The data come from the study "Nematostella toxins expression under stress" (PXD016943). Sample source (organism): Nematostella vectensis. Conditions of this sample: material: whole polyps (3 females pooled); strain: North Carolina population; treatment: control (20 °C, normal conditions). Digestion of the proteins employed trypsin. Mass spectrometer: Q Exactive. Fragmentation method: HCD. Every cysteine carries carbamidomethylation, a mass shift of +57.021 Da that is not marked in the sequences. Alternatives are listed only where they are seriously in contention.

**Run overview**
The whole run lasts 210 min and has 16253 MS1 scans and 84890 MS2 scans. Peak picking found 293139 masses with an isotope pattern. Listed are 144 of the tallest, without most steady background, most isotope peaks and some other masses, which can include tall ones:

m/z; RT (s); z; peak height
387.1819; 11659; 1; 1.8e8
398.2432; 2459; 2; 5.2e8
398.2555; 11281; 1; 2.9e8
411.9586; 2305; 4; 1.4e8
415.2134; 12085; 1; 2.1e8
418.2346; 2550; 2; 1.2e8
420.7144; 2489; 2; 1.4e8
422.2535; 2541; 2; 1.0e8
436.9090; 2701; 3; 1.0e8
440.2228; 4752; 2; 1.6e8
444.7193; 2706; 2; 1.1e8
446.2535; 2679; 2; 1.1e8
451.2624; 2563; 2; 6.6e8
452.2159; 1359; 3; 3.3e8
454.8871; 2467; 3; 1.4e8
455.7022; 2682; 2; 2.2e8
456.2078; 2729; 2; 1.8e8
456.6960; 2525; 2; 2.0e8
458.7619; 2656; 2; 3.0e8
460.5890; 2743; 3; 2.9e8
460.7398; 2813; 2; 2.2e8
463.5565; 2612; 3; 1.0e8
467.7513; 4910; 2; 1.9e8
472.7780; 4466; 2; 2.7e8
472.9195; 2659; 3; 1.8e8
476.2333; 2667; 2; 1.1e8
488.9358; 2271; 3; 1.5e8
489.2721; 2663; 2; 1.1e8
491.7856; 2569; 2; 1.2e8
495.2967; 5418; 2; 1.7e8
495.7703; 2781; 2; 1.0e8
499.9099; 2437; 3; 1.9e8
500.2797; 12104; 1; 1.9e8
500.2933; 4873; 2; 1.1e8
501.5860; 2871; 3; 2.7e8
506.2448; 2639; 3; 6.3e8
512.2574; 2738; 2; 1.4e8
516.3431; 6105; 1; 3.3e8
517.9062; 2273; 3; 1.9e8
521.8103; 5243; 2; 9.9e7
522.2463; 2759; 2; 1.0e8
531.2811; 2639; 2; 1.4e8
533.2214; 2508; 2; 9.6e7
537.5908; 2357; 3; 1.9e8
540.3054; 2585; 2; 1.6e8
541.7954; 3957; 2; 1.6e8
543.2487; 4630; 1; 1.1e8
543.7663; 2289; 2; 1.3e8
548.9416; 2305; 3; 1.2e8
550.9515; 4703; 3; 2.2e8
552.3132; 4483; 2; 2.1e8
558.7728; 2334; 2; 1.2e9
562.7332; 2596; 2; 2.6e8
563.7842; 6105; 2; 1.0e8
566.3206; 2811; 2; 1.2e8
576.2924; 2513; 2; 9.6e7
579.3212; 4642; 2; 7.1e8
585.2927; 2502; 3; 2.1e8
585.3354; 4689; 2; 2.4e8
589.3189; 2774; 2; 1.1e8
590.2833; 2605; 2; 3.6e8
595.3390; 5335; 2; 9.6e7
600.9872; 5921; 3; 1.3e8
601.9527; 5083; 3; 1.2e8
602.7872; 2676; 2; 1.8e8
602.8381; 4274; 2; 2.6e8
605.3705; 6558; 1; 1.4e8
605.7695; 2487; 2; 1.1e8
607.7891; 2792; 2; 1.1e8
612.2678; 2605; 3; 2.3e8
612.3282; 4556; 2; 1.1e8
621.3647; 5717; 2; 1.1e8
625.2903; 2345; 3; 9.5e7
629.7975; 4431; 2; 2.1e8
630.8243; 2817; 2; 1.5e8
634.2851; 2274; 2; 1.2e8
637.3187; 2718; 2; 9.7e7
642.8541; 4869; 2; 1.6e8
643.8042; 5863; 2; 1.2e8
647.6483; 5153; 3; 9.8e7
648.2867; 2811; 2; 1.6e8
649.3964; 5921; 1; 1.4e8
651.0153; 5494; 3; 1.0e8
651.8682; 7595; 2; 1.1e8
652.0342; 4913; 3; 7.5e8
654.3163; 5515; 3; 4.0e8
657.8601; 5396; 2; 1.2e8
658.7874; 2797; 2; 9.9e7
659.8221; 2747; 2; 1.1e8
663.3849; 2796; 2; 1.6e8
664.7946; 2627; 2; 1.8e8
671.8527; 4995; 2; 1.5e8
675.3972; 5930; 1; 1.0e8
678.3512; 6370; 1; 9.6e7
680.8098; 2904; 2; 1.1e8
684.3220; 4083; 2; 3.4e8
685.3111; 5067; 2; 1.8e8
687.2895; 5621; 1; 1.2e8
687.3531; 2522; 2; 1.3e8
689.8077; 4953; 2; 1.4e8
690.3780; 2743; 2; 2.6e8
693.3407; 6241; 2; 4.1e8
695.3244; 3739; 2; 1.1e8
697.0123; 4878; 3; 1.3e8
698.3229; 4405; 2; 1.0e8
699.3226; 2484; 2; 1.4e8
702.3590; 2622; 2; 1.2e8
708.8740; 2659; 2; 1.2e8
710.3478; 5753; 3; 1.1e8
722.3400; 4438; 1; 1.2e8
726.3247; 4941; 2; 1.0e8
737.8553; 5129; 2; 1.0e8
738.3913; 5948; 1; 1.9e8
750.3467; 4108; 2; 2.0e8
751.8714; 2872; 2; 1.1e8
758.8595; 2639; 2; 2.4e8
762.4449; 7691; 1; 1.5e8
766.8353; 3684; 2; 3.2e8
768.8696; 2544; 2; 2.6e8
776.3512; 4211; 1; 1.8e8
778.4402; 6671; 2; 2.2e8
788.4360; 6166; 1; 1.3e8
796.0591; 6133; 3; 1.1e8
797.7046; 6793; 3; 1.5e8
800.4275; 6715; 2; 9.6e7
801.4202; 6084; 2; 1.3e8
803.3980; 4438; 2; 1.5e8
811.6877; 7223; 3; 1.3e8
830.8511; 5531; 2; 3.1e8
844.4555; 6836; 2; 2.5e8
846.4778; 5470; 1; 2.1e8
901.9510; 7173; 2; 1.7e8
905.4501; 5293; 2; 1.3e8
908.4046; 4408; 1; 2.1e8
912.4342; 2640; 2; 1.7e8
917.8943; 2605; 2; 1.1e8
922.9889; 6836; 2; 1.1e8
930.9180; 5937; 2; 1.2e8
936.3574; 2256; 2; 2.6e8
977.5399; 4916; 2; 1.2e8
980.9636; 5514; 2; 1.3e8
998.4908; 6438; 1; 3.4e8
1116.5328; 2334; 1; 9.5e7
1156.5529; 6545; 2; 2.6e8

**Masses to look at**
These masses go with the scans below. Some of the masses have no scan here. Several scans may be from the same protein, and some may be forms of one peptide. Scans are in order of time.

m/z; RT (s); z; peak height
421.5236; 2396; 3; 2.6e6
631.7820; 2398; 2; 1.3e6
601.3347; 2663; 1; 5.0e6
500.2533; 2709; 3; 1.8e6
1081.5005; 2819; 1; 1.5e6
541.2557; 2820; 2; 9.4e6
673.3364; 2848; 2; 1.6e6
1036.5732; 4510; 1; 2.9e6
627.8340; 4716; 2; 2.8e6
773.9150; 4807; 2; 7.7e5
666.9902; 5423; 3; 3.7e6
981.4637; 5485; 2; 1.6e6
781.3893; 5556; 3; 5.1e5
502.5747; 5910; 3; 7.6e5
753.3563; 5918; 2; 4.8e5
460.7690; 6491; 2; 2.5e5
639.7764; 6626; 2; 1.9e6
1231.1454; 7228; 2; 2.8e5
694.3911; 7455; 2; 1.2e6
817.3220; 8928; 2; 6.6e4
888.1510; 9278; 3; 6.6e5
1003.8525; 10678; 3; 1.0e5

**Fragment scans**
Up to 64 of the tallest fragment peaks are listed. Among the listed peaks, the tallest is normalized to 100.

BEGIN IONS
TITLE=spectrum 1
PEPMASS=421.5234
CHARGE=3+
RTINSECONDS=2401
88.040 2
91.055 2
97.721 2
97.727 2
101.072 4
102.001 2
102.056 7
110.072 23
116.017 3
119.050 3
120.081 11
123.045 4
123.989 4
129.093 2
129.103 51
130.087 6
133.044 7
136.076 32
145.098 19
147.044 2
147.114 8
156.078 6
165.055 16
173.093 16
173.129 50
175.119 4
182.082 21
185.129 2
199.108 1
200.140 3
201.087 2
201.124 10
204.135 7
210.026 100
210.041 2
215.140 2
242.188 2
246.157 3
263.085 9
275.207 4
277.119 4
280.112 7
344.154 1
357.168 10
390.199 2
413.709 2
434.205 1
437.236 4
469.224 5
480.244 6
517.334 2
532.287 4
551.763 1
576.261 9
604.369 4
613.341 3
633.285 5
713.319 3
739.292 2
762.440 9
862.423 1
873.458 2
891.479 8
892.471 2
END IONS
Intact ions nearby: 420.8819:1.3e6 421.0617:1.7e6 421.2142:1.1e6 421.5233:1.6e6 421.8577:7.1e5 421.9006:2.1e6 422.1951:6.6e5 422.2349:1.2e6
Shortlist:
  CFEIHGEGEGK (confidence 0.95)
Source protein: Uncharacterized protein (NEMVEDRAFT_v1g205348, A7S1H5)
Peak labels:
mz,ion
102.056,E immonium
110.072,H immonium
120.081,F immonium
129.103,y1-H2O
130.087,y1-NH3
133.044,a1
147.114,y1
204.135,y2
280.112,a2
344.154,b5^2
357.168,y7^2
390.199,y4
413.709,y8^2
469.224,y9-H2O^2
551.763,y10^2
576.261,y6
713.319,y7

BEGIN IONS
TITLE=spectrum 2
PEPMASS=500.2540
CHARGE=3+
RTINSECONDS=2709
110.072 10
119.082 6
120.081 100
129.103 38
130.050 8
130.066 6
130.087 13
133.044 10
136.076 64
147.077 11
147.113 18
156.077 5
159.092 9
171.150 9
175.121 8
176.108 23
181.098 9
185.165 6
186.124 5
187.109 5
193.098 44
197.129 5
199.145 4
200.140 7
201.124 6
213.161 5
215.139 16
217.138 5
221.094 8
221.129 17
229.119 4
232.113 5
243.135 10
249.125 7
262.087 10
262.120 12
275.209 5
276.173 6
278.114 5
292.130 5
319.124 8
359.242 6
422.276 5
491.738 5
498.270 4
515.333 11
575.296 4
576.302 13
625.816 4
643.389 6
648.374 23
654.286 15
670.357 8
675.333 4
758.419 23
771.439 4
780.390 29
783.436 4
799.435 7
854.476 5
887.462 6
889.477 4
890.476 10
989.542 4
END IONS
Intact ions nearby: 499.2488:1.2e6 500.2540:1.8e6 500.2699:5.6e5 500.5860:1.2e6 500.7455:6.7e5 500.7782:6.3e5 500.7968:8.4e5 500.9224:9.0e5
Shortlist: no peptide assigned

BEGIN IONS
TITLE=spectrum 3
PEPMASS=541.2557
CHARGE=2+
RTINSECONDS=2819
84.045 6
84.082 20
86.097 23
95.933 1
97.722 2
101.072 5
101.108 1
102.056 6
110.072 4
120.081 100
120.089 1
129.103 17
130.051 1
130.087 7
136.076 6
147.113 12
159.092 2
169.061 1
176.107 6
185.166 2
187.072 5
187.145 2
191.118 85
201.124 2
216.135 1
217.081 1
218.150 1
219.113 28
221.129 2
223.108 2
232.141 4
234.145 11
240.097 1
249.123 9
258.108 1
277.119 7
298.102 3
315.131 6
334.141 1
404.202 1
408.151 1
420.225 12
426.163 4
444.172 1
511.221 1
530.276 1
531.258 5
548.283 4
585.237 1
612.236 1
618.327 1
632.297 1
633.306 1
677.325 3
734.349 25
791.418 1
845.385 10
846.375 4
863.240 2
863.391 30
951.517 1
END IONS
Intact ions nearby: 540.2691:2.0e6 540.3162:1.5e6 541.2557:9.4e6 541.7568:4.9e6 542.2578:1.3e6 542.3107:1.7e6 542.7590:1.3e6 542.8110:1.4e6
Shortlist:
  AFEGEQWSK (confidence 0.99)
Source protein: Uncharacterized protein (NEMVEDRAFT_v1g205348, A7S1H5)
Peak labels:
mz,ion
84.045,E-H2O immonium
84.082,K-NH3 immonium
101.072,Q immonium
101.108,K immonium
102.056,E immonium
120.081,F immonium
129.103,y1-H2O
130.087,y1-NH3
147.113,y1
159.092,W immonium
169.061,internal EG-H2O
187.072,internal EG
191.118,a2
216.135,y2-H2O
219.113,b2
234.145,y2
240.097,internal EQ-H2O
249.123,internal FE-CO
258.108,internal EQ
277.119,internal FE
315.131,internal GEQ
334.141,internal FEG
420.225,y3
444.172,internal EGEQ
530.276,y4-H2O
531.258,y4-NH3
548.283,y4
677.325,y5
734.349,y6
845.385,y7-H2O
863.391,y7

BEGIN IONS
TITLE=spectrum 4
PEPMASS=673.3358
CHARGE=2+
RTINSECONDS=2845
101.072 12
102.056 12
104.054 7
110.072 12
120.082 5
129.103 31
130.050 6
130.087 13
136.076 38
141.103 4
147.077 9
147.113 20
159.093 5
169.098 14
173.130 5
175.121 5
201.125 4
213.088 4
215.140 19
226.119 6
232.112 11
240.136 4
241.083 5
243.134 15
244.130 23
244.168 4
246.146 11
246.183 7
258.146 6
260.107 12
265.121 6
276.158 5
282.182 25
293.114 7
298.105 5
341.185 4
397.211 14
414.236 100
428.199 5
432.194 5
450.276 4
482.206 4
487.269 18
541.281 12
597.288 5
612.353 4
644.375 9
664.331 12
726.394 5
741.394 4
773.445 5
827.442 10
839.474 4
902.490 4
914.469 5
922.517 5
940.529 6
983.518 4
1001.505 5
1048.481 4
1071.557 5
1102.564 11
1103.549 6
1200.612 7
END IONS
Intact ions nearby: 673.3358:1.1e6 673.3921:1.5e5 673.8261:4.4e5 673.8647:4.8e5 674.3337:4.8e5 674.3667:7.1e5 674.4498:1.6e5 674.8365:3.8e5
Shortlist:
  QGEEEDAEVIVK (confidence 0.90)
Source protein: RRM domain-containing protein (NEMVEDRAFT_v1g89765, A7RQK4)
Peak labels:
mz,ion
101.072,a1
102.056,E immonium
129.103,y1-H2O
130.087,y1-NH3
147.113,y1
246.183,y2
298.105,b3-NH3
664.331,p-H2O^2
773.445,y7
902.490,y8

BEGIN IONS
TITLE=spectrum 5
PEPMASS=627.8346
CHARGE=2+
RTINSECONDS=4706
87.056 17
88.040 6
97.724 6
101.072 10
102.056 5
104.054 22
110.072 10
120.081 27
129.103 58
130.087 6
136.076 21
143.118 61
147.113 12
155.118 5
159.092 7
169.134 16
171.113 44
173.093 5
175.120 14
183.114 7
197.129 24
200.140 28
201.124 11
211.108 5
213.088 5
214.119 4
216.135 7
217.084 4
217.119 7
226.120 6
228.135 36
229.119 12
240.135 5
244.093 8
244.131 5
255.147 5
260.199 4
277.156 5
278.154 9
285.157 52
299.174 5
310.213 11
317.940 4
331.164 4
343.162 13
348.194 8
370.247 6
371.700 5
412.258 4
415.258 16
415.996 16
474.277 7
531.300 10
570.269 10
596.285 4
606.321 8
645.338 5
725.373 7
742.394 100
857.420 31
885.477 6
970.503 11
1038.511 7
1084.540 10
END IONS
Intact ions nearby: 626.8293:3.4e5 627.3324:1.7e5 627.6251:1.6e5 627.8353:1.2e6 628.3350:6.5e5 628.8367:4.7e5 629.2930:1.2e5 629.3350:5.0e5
Shortlist:
  GINLDPNGPVMK (confidence 0.99)
Source protein: Uncharacterized protein (NEMVEDRAFT_v1g205348, A7S1H5)
Peak labels:
mz,ion
87.056,N immonium
88.040,D immonium
104.054,M immonium
129.103,y1-H2O
130.087,y1-NH3
143.118,a2
147.113,y1
169.134,internal PV-CO
171.113,b2
197.129,internal PV
200.140,internal IN-CO
201.124,internal LD-CO
213.088,internal DP
228.135,internal IN
229.119,internal LD
278.154,y2
285.157,b3
343.162,internal NLD
371.700,y7^2
474.277,y4
531.300,y5
596.285,internal PNGPVM
645.338,y6
725.373,y7-NH3
742.394,y7
857.420,y8
970.503,y9
1084.540,y10

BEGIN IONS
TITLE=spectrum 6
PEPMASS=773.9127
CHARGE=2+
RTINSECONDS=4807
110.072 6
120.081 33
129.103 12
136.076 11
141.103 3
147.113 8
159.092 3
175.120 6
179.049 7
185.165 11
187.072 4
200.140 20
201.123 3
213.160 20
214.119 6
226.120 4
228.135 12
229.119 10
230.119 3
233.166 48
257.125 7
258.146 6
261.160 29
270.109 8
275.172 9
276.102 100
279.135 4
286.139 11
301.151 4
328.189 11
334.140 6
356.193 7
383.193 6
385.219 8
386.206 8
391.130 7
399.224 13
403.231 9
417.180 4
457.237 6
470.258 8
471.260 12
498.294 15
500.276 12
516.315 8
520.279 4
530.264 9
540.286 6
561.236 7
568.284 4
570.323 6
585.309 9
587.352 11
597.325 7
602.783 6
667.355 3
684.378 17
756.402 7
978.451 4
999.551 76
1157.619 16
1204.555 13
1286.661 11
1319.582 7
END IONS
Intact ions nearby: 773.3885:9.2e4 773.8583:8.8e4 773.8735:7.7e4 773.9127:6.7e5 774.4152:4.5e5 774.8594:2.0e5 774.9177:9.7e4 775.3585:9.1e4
Shortlist:
  LFEGTPSEVAIQQK (confidence 0.99)
Source protein: Alkylglycerone-phosphate synthase (NEMVEDRAFT_v1g240794, A7RUJ7)
Peak labels:
mz,ion
120.081,F immonium
129.103,y1-H2O
147.113,y1
187.072,internal EG
201.123,internal EV-CO
229.119,internal EV
233.166,a2
257.125,internal QQ
258.146,y2-NH3
261.160,b2
275.172,y2
286.139,internal TPS
334.140,internal FEG
385.219,y3-H2O
386.206,y3-NH3
403.231,y3
500.276,y9^2
516.315,y4
530.264,b5-H2O
570.323,y5-NH3
587.352,y5
597.325,internal PSEVAI
999.551,y9
1157.619,y11
1286.661,y12

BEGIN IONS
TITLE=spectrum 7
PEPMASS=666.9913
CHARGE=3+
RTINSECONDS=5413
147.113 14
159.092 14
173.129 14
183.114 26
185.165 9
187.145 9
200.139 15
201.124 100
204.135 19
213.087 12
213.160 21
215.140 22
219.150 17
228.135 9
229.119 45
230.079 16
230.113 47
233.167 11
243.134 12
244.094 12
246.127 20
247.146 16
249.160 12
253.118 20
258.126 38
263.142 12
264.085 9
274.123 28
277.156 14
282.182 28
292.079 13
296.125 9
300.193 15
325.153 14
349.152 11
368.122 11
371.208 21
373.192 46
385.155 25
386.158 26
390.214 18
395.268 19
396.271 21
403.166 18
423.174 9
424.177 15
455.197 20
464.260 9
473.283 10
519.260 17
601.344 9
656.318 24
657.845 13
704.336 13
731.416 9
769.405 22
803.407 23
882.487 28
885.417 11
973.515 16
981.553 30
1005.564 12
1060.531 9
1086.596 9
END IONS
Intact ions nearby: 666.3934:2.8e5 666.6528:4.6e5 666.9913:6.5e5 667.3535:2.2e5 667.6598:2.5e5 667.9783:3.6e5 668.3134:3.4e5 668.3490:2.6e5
Shortlist:
  VENDADCNVVLLHEWGK with an M+1 precursor (confidence 0.99)
Source protein: Uncharacterized protein (NEMVEDRAFT_v1g205348, A7S1H5)
Peak labels:
mz,ion
147.113,y1
159.092,W immonium
201.124,a2
204.135,y2
229.119,b2
325.153,b3-H2O
373.192,y3-NH3
390.214,y3
519.260,y4
656.318,y5
769.405,y6
882.487,y7
885.417,y15^2
981.553,y8

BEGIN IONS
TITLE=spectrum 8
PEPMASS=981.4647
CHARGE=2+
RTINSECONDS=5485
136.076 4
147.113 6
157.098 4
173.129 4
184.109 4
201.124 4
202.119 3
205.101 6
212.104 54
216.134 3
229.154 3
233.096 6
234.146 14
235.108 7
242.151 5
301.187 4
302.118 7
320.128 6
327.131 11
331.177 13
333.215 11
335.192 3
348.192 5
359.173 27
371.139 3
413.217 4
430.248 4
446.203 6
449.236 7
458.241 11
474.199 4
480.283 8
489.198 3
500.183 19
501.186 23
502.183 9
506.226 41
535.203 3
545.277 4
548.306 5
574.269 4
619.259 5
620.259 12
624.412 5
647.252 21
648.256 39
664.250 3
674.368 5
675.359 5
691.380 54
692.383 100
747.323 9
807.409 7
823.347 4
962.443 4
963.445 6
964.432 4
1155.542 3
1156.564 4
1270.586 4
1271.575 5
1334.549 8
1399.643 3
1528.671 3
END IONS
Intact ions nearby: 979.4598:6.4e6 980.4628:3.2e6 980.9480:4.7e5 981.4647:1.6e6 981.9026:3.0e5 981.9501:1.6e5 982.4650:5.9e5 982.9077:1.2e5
Shortlist:
  TMSLEQDGGFCSVVNTSK with an M+2 precursor (confidence 0.65)
  TMSLEQ[Deamidated]DGGFCSVVNTSK with an M+1 precursor (confidence 0.20)
  anything else (confidence 0.15)
A deamidated peptide is hard to tell from a heavier isotope of the unmodified one.
Source protein: Uncharacterized protein (NEMVEDRAFT_v1g205348, A7S1H5)
Peak labels for the leading candidate:
mz,ion
147.113,y1
205.101,a2
216.134,y2-H2O
233.096,b2
234.146,y2
302.118,b3-H2O
320.128,b3
335.192,y3
449.236,y4
548.306,y5
1155.542,y11
1270.586,y12

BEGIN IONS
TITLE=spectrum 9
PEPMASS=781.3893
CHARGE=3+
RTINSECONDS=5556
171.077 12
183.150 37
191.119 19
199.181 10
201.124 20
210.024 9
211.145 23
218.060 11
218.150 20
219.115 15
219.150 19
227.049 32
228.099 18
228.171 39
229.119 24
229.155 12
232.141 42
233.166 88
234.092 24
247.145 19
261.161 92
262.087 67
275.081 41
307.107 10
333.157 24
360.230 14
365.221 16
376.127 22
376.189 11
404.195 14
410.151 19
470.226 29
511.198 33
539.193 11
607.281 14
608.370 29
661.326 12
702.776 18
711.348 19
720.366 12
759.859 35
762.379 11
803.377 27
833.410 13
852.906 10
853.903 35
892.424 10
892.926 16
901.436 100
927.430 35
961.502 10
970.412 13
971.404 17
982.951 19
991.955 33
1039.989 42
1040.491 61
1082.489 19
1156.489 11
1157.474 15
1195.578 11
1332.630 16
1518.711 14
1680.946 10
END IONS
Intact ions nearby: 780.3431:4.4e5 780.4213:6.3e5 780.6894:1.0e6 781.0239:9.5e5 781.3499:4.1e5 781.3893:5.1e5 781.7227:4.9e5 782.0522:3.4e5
Shortlist:
  IFVEFTSPDETDKATSNLDGR (confidence 0.90)
Source protein: RRM domain-containing protein (NEMVEDRAFT_v1g89765, A7RQK4)
Peak labels:
mz,ion
232.141,y2
233.166,a2
261.161,b2
360.230,b3
376.189,internal FVE
661.326,y6
759.859,y14^2
762.379,y7
803.377,y15^2
833.410,y8
853.903,y16^2
927.430,y17^2
961.502,y9
982.951,y18-H2O^2
991.955,y18^2
1518.711,y14

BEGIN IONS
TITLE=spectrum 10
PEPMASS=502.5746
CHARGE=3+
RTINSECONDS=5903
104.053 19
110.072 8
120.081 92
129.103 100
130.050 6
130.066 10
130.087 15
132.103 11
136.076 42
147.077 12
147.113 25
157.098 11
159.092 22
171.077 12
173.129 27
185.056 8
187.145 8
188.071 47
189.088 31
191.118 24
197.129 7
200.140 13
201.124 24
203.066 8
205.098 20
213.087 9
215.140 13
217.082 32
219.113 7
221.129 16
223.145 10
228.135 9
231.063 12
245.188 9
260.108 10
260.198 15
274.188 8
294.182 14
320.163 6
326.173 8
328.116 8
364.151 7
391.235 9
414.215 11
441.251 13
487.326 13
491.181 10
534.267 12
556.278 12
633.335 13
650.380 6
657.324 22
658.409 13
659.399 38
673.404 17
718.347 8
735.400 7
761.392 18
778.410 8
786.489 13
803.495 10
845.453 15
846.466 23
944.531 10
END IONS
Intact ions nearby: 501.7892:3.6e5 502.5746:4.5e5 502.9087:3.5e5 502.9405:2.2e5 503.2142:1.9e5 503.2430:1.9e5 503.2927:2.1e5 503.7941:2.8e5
Shortlist:
  VKYPDDMTDFFK (confidence 0.99)
Source protein: Uncharacterized protein (NEMVEDRAFT_v1g205348, A7S1H5)
Peak labels:
mz,ion
104.053,M immonium
120.081,F immonium
129.103,y1-H2O
130.087,y1-NH3
136.076,Y immonium
147.113,y1
221.129,y3^2
294.182,y2
320.163,y5-H2O^2
328.116,internal PDD
364.151,internal TDF
391.235,b3
441.251,y3
491.181,internal YPDD
556.278,y4
657.324,y5
718.347,b6

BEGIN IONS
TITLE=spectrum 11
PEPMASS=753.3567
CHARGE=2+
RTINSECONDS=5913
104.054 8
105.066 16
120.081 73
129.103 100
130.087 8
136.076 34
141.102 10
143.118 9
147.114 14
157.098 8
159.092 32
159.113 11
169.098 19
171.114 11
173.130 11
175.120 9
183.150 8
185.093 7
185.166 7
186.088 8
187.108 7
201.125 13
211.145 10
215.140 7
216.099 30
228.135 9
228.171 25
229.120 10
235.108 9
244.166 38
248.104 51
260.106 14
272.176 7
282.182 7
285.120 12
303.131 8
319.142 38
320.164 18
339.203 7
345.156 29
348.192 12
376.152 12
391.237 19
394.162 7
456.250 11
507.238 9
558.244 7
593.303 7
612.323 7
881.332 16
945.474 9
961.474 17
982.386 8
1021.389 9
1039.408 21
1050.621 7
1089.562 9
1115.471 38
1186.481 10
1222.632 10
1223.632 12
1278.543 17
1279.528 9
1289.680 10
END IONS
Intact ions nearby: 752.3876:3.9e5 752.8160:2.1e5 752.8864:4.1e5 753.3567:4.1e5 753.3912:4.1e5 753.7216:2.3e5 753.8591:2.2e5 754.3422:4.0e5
Shortlist:
  VKYPDDMTDFFK (confidence 0.50)
  anything else (confidence 0.50)
Source protein: Uncharacterized protein (NEMVEDRAFT_v1g205348, A7S1H5), if the peptide is right
Peak labels:
mz,ion
104.054,M immonium
120.081,F immonium
129.103,y1-H2O
130.087,y1-NH3
136.076,Y immonium
147.114,y1
211.145,b2-NH3
228.171,b2
376.152,internal YPD
391.237,b3
558.244,y9^2
1115.471,y9
1278.543,y10

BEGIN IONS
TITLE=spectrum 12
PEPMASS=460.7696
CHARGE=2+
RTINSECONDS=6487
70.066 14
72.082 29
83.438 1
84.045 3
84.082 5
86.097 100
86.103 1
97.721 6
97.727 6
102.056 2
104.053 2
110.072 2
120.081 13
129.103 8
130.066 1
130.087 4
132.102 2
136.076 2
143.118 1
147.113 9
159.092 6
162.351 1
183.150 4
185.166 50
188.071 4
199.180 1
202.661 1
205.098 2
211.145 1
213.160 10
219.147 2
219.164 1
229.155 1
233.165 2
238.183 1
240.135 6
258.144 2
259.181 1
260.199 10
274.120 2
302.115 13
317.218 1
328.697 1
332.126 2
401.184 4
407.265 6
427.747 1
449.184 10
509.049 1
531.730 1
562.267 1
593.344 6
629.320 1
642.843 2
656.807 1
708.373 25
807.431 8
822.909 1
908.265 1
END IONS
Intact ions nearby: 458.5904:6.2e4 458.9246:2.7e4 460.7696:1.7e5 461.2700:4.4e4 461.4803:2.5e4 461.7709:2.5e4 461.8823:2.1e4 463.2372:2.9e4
Shortlist:
  LVDWFLK (confidence 0.99)
Source protein: Alkylglycerone-phosphate synthase (NEMVEDRAFT_v1g240794, A7RUJ7)
Peak labels:
mz,ion
72.082,V immonium
84.082,K-NH3 immonium
86.097,L/I immonium
120.081,F immonium
129.103,y1-H2O
130.087,y1-NH3
147.113,y1
159.092,W immonium
185.166,a2
213.160,b2
260.199,y2
274.120,internal DW-CO
302.115,internal DW
401.184,internal VDW
407.265,y3
449.184,internal DWF
562.267,internal DWFL
593.344,y4
708.373,y5
807.431,y6

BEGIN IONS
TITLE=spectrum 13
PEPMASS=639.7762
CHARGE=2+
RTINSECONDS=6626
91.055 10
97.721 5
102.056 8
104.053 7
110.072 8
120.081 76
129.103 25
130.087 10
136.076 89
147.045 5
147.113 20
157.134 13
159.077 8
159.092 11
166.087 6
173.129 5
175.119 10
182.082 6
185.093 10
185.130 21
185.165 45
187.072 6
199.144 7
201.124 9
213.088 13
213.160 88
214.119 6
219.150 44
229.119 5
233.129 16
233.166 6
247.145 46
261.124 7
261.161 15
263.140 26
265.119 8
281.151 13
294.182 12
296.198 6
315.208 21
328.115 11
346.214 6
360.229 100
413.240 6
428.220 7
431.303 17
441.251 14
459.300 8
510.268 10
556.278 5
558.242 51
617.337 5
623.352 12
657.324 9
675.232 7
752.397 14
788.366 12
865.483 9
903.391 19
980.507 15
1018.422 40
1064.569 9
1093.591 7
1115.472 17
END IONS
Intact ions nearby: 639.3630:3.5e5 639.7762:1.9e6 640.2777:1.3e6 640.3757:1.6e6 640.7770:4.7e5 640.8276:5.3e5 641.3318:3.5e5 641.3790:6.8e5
Relative to scan 10, the neutral mass is about 227.16 Da lighter. The peaks in common include that scan's y1, y2, y3, y4 and y5.
Shortlist:
  YPDDMTDFFK (confidence 0.99)
Source protein: Uncharacterized protein (NEMVEDRAFT_v1g205348, A7S1H5)
Peak labels:
mz,ion
104.053,M immonium
120.081,F immonium
129.103,y1-H2O
130.087,y1-NH3
136.076,Y immonium
147.113,y1
233.129,a2
261.124,b2
294.182,y2
328.115,internal PDD
441.251,y3
556.278,y4
558.242,y9^2
657.324,y5
675.232,internal PDDMTD
788.366,y6
903.391,y7
1018.422,y8
1115.472,y9

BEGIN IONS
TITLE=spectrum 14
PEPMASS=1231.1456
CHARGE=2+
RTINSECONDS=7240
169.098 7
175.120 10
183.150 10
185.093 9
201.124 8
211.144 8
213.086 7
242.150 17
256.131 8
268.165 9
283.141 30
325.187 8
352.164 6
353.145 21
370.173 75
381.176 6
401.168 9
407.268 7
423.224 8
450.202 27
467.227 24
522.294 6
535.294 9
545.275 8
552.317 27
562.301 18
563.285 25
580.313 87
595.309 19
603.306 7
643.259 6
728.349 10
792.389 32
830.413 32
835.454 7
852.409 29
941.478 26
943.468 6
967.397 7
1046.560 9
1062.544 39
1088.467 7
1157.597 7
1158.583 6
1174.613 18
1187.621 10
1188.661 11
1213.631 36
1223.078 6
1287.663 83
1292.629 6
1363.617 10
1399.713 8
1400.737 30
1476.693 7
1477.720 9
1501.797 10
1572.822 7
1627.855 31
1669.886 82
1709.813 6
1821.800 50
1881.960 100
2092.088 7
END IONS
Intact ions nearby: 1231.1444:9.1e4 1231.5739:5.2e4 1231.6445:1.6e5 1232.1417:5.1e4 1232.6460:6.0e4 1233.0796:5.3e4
Shortlist:
  SPANPLPDPATLPQPISNEDFLK (confidence 0.99)
Source protein: Alkylglycerone-phosphate synthase (NEMVEDRAFT_v1g240794, A7RUJ7)
Peak labels:
mz,ion
169.098,internal PA
183.150,internal PL-CO
185.093,b2
201.124,internal IS
211.144,internal PL
213.086,internal PD
256.131,b3
283.141,internal PAN
325.187,internal NPL
352.164,b4-H2O
353.145,b4-NH3
370.173,b4
381.176,internal PDPA
407.268,y3
423.224,internal PLPD
450.202,b5-NH3
467.227,b5
522.294,y4
552.317,a6
562.301,b6-H2O
563.285,b6-NH3
580.313,b6
595.309,internal PDPATL
792.389,b8
835.454,y15^2
852.409,y7
941.478,y17^2
943.468,b10-NH3
1046.560,y19^2
1062.544,y9
1157.597,b12-NH3
1174.613,b12
1187.621,y22^2
1287.663,y11
1399.713,b14
1400.737,y12
1501.797,y13
1572.822,y14
1669.886,y15
1881.960,y17
2092.088,y19

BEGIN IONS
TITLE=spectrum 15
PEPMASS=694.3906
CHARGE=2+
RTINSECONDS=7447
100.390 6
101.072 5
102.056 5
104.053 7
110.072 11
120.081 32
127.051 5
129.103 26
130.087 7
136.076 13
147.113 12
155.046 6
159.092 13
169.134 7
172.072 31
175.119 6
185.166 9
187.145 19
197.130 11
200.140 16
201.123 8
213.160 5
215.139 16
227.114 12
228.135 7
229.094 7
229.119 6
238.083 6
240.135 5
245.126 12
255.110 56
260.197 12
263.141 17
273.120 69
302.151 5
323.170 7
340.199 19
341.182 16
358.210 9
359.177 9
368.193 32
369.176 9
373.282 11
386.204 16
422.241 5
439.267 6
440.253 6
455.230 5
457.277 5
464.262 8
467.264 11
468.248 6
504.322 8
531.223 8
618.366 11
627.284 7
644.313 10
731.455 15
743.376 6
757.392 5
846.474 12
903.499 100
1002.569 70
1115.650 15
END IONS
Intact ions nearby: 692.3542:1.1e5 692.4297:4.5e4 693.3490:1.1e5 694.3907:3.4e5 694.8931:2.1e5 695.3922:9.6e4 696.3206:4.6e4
Shortlist:
  GNTLVGDINMLLK (confidence 0.99)
Source protein: Uncharacterized protein (NEMVEDRAFT_v1g205348, A7S1H5)
Peak labels:
mz,ion
104.053,M immonium
129.103,y1-H2O
130.087,y1-NH3
147.113,y1
155.046,b2-NH3
172.072,b2
185.166,internal LV-CO
187.145,internal TL-CO
197.130,internal TL-H2O
200.140,internal IN-CO
201.123,internal DI-CO
213.160,internal LV
215.139,internal TL
228.135,internal IN
229.119,internal DI
245.126,a3
255.110,b3-H2O
260.197,y2
273.120,b3
358.210,a4
359.177,internal INM
368.193,b4-H2O
369.176,b4-NH3
373.282,y3
386.204,b4
467.264,b5-H2O
468.248,b5-NH3
504.322,y4
618.366,y5
731.455,y6
846.474,y7
903.499,y8
1002.569,y9
1115.650,y10

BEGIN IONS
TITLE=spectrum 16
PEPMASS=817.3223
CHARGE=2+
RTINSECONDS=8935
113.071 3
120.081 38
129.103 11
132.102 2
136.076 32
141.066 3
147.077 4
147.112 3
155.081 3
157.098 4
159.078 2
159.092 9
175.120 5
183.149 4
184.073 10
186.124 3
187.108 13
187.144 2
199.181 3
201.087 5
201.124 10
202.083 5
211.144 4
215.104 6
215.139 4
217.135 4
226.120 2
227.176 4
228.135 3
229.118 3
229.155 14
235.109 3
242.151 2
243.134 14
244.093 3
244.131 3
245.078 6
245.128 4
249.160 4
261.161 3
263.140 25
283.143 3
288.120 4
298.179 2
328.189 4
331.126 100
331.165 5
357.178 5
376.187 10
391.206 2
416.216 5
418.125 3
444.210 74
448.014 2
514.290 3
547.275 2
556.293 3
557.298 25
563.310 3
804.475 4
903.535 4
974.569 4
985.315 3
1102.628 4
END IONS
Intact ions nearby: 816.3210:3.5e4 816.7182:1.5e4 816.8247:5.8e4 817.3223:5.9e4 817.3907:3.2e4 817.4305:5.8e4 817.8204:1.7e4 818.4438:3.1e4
Shortlist: not identified

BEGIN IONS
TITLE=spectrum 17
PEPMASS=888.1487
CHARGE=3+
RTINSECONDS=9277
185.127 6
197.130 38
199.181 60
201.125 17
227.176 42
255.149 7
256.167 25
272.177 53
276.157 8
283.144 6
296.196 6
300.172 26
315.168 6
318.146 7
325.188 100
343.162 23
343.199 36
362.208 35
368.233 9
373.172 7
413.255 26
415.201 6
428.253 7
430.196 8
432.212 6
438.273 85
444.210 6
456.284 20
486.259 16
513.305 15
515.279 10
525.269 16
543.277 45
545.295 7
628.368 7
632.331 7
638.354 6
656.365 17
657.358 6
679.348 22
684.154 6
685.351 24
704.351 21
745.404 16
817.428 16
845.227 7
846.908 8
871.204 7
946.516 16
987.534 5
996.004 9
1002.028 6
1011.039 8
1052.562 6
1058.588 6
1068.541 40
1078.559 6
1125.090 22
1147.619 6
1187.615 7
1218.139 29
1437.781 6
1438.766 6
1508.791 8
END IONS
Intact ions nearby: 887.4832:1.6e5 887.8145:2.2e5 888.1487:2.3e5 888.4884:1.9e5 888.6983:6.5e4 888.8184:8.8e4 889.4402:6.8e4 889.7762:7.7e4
Shortlist:
  ILWIDEGNLVAHIEAGIIGEELEK with an M+1 precursor (confidence 0.99)
Source protein: Alkylglycerone-phosphate synthase (NEMVEDRAFT_v1g240794, A7RUJ7)
Peak labels:
mz,ion
199.181,a2
227.176,b2
276.157,y2
413.255,b3
415.201,internal WID
704.351,y6
817.428,y7
946.516,y18^2
987.534,y9
1002.028,y19-H2O^2
1011.039,y19^2
1058.588,y10
1068.541,y20^2
1125.090,y21^2
1187.615,y11
1218.139,y22^2
1437.781,y13
1508.791,y14

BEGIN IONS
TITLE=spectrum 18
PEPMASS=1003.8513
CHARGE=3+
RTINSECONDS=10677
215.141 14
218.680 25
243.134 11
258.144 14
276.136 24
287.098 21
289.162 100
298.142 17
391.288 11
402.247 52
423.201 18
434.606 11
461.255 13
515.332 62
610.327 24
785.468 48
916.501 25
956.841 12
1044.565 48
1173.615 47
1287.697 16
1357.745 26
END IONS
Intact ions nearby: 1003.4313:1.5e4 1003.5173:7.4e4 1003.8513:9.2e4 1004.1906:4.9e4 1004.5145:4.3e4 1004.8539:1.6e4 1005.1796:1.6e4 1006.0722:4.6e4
Shortlist:
  GFAFVEYDLPEAAQLALEQMNGVLLGGR with an M+1 precursor (confidence 0.90)
Source protein: RRM domain-containing protein (NEMVEDRAFT_v1g89765, A7RQK4)
Peak labels:
mz,ion
215.141,internal LE-CO
243.134,internal LE
276.136,b3
289.162,y3
298.142,internal PEA
402.247,y4
423.201,b4
515.332,y5
785.468,y8
916.501,y9
1044.565,y10
1173.615,y11
1357.745,y13

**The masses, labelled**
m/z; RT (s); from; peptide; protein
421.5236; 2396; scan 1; CFEIHGEGEGK; Uncharacterized protein (A7S1H5)
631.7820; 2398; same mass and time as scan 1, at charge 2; CFEIHGEGEGK; Uncharacterized protein (A7S1H5)
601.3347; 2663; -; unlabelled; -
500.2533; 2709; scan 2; unlabelled; -
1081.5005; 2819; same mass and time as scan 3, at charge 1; AFEGEQWSK; Uncharacterized protein (A7S1H5)
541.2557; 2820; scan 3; AFEGEQWSK; Uncharacterized protein (A7S1H5)
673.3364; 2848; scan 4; QGEEEDAEVIVK; RRM domain-containing protein (A7RQK4)
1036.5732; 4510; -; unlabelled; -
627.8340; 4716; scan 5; GINLDPNGPVMK; Uncharacterized protein (A7S1H5)
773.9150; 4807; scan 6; LFEGTPSEVAIQQK; Alkylglycerone-phosphate synthase (A7RUJ7)
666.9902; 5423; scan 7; VENDADCNVVLLHEWGK with an M+1 precursor; Uncharacterized protein (A7S1H5)
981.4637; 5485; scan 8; TMSLEQDGGFCSVVNTSK with an M+2 precursor (uncertain); Uncharacterized protein (A7S1H5)
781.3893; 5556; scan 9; IFVEFTSPDETDKATSNLDGR; RRM domain-containing protein (A7RQK4)
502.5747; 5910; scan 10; VKYPDDMTDFFK; Uncharacterized protein (A7S1H5)
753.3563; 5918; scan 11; VKYPDDMTDFFK (uncertain); Uncharacterized protein (A7S1H5), if the peptide is right
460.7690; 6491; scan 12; LVDWFLK; Alkylglycerone-phosphate synthase (A7RUJ7)
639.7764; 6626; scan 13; YPDDMTDFFK; Uncharacterized protein (A7S1H5)
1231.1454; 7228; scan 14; SPANPLPDPATLPQPISNEDFLK; Alkylglycerone-phosphate synthase (A7RUJ7)
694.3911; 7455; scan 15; GNTLVGDINMLLK; Uncharacterized protein (A7S1H5)
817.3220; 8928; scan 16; unlabelled; -
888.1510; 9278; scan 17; ILWIDEGNLVAHIEAGIIGEELEK with an M+1 precursor; Alkylglycerone-phosphate synthase (A7RUJ7)
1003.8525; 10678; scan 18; GFAFVEYDLPEAAQLALEQMNGVLLGGR with an M+1 precursor; RRM domain-containing protein (A7RQK4)

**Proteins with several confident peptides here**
- Scans 1, 3, 5, 7, 8, 10, 13 and 15: 8 peptides of Uncharacterized protein (NEMVEDRAFT_v1g205348, A7S1H5). These scans cover residues 22-41, 69-80, 93-110, 124-135, 152-164 and 204-220 of its 238 residues. Scan 11 may belong here too.
- Scans 4, 9 and 18: 3 peptides of RRM domain-containing protein (NEMVEDRAFT_v1g89765, A7RQK4). These scans cover residues 106-133 and 448-480 of its 504 residues.
- Scans 6, 12, 14 and 17: 4 peptides of Alkylglycerone-phosphate synthase (NEMVEDRAFT_v1g240794, A7RUJ7). These scans cover residues 79-85, 95-117, 217-240 and 420-433 of its 609 residues.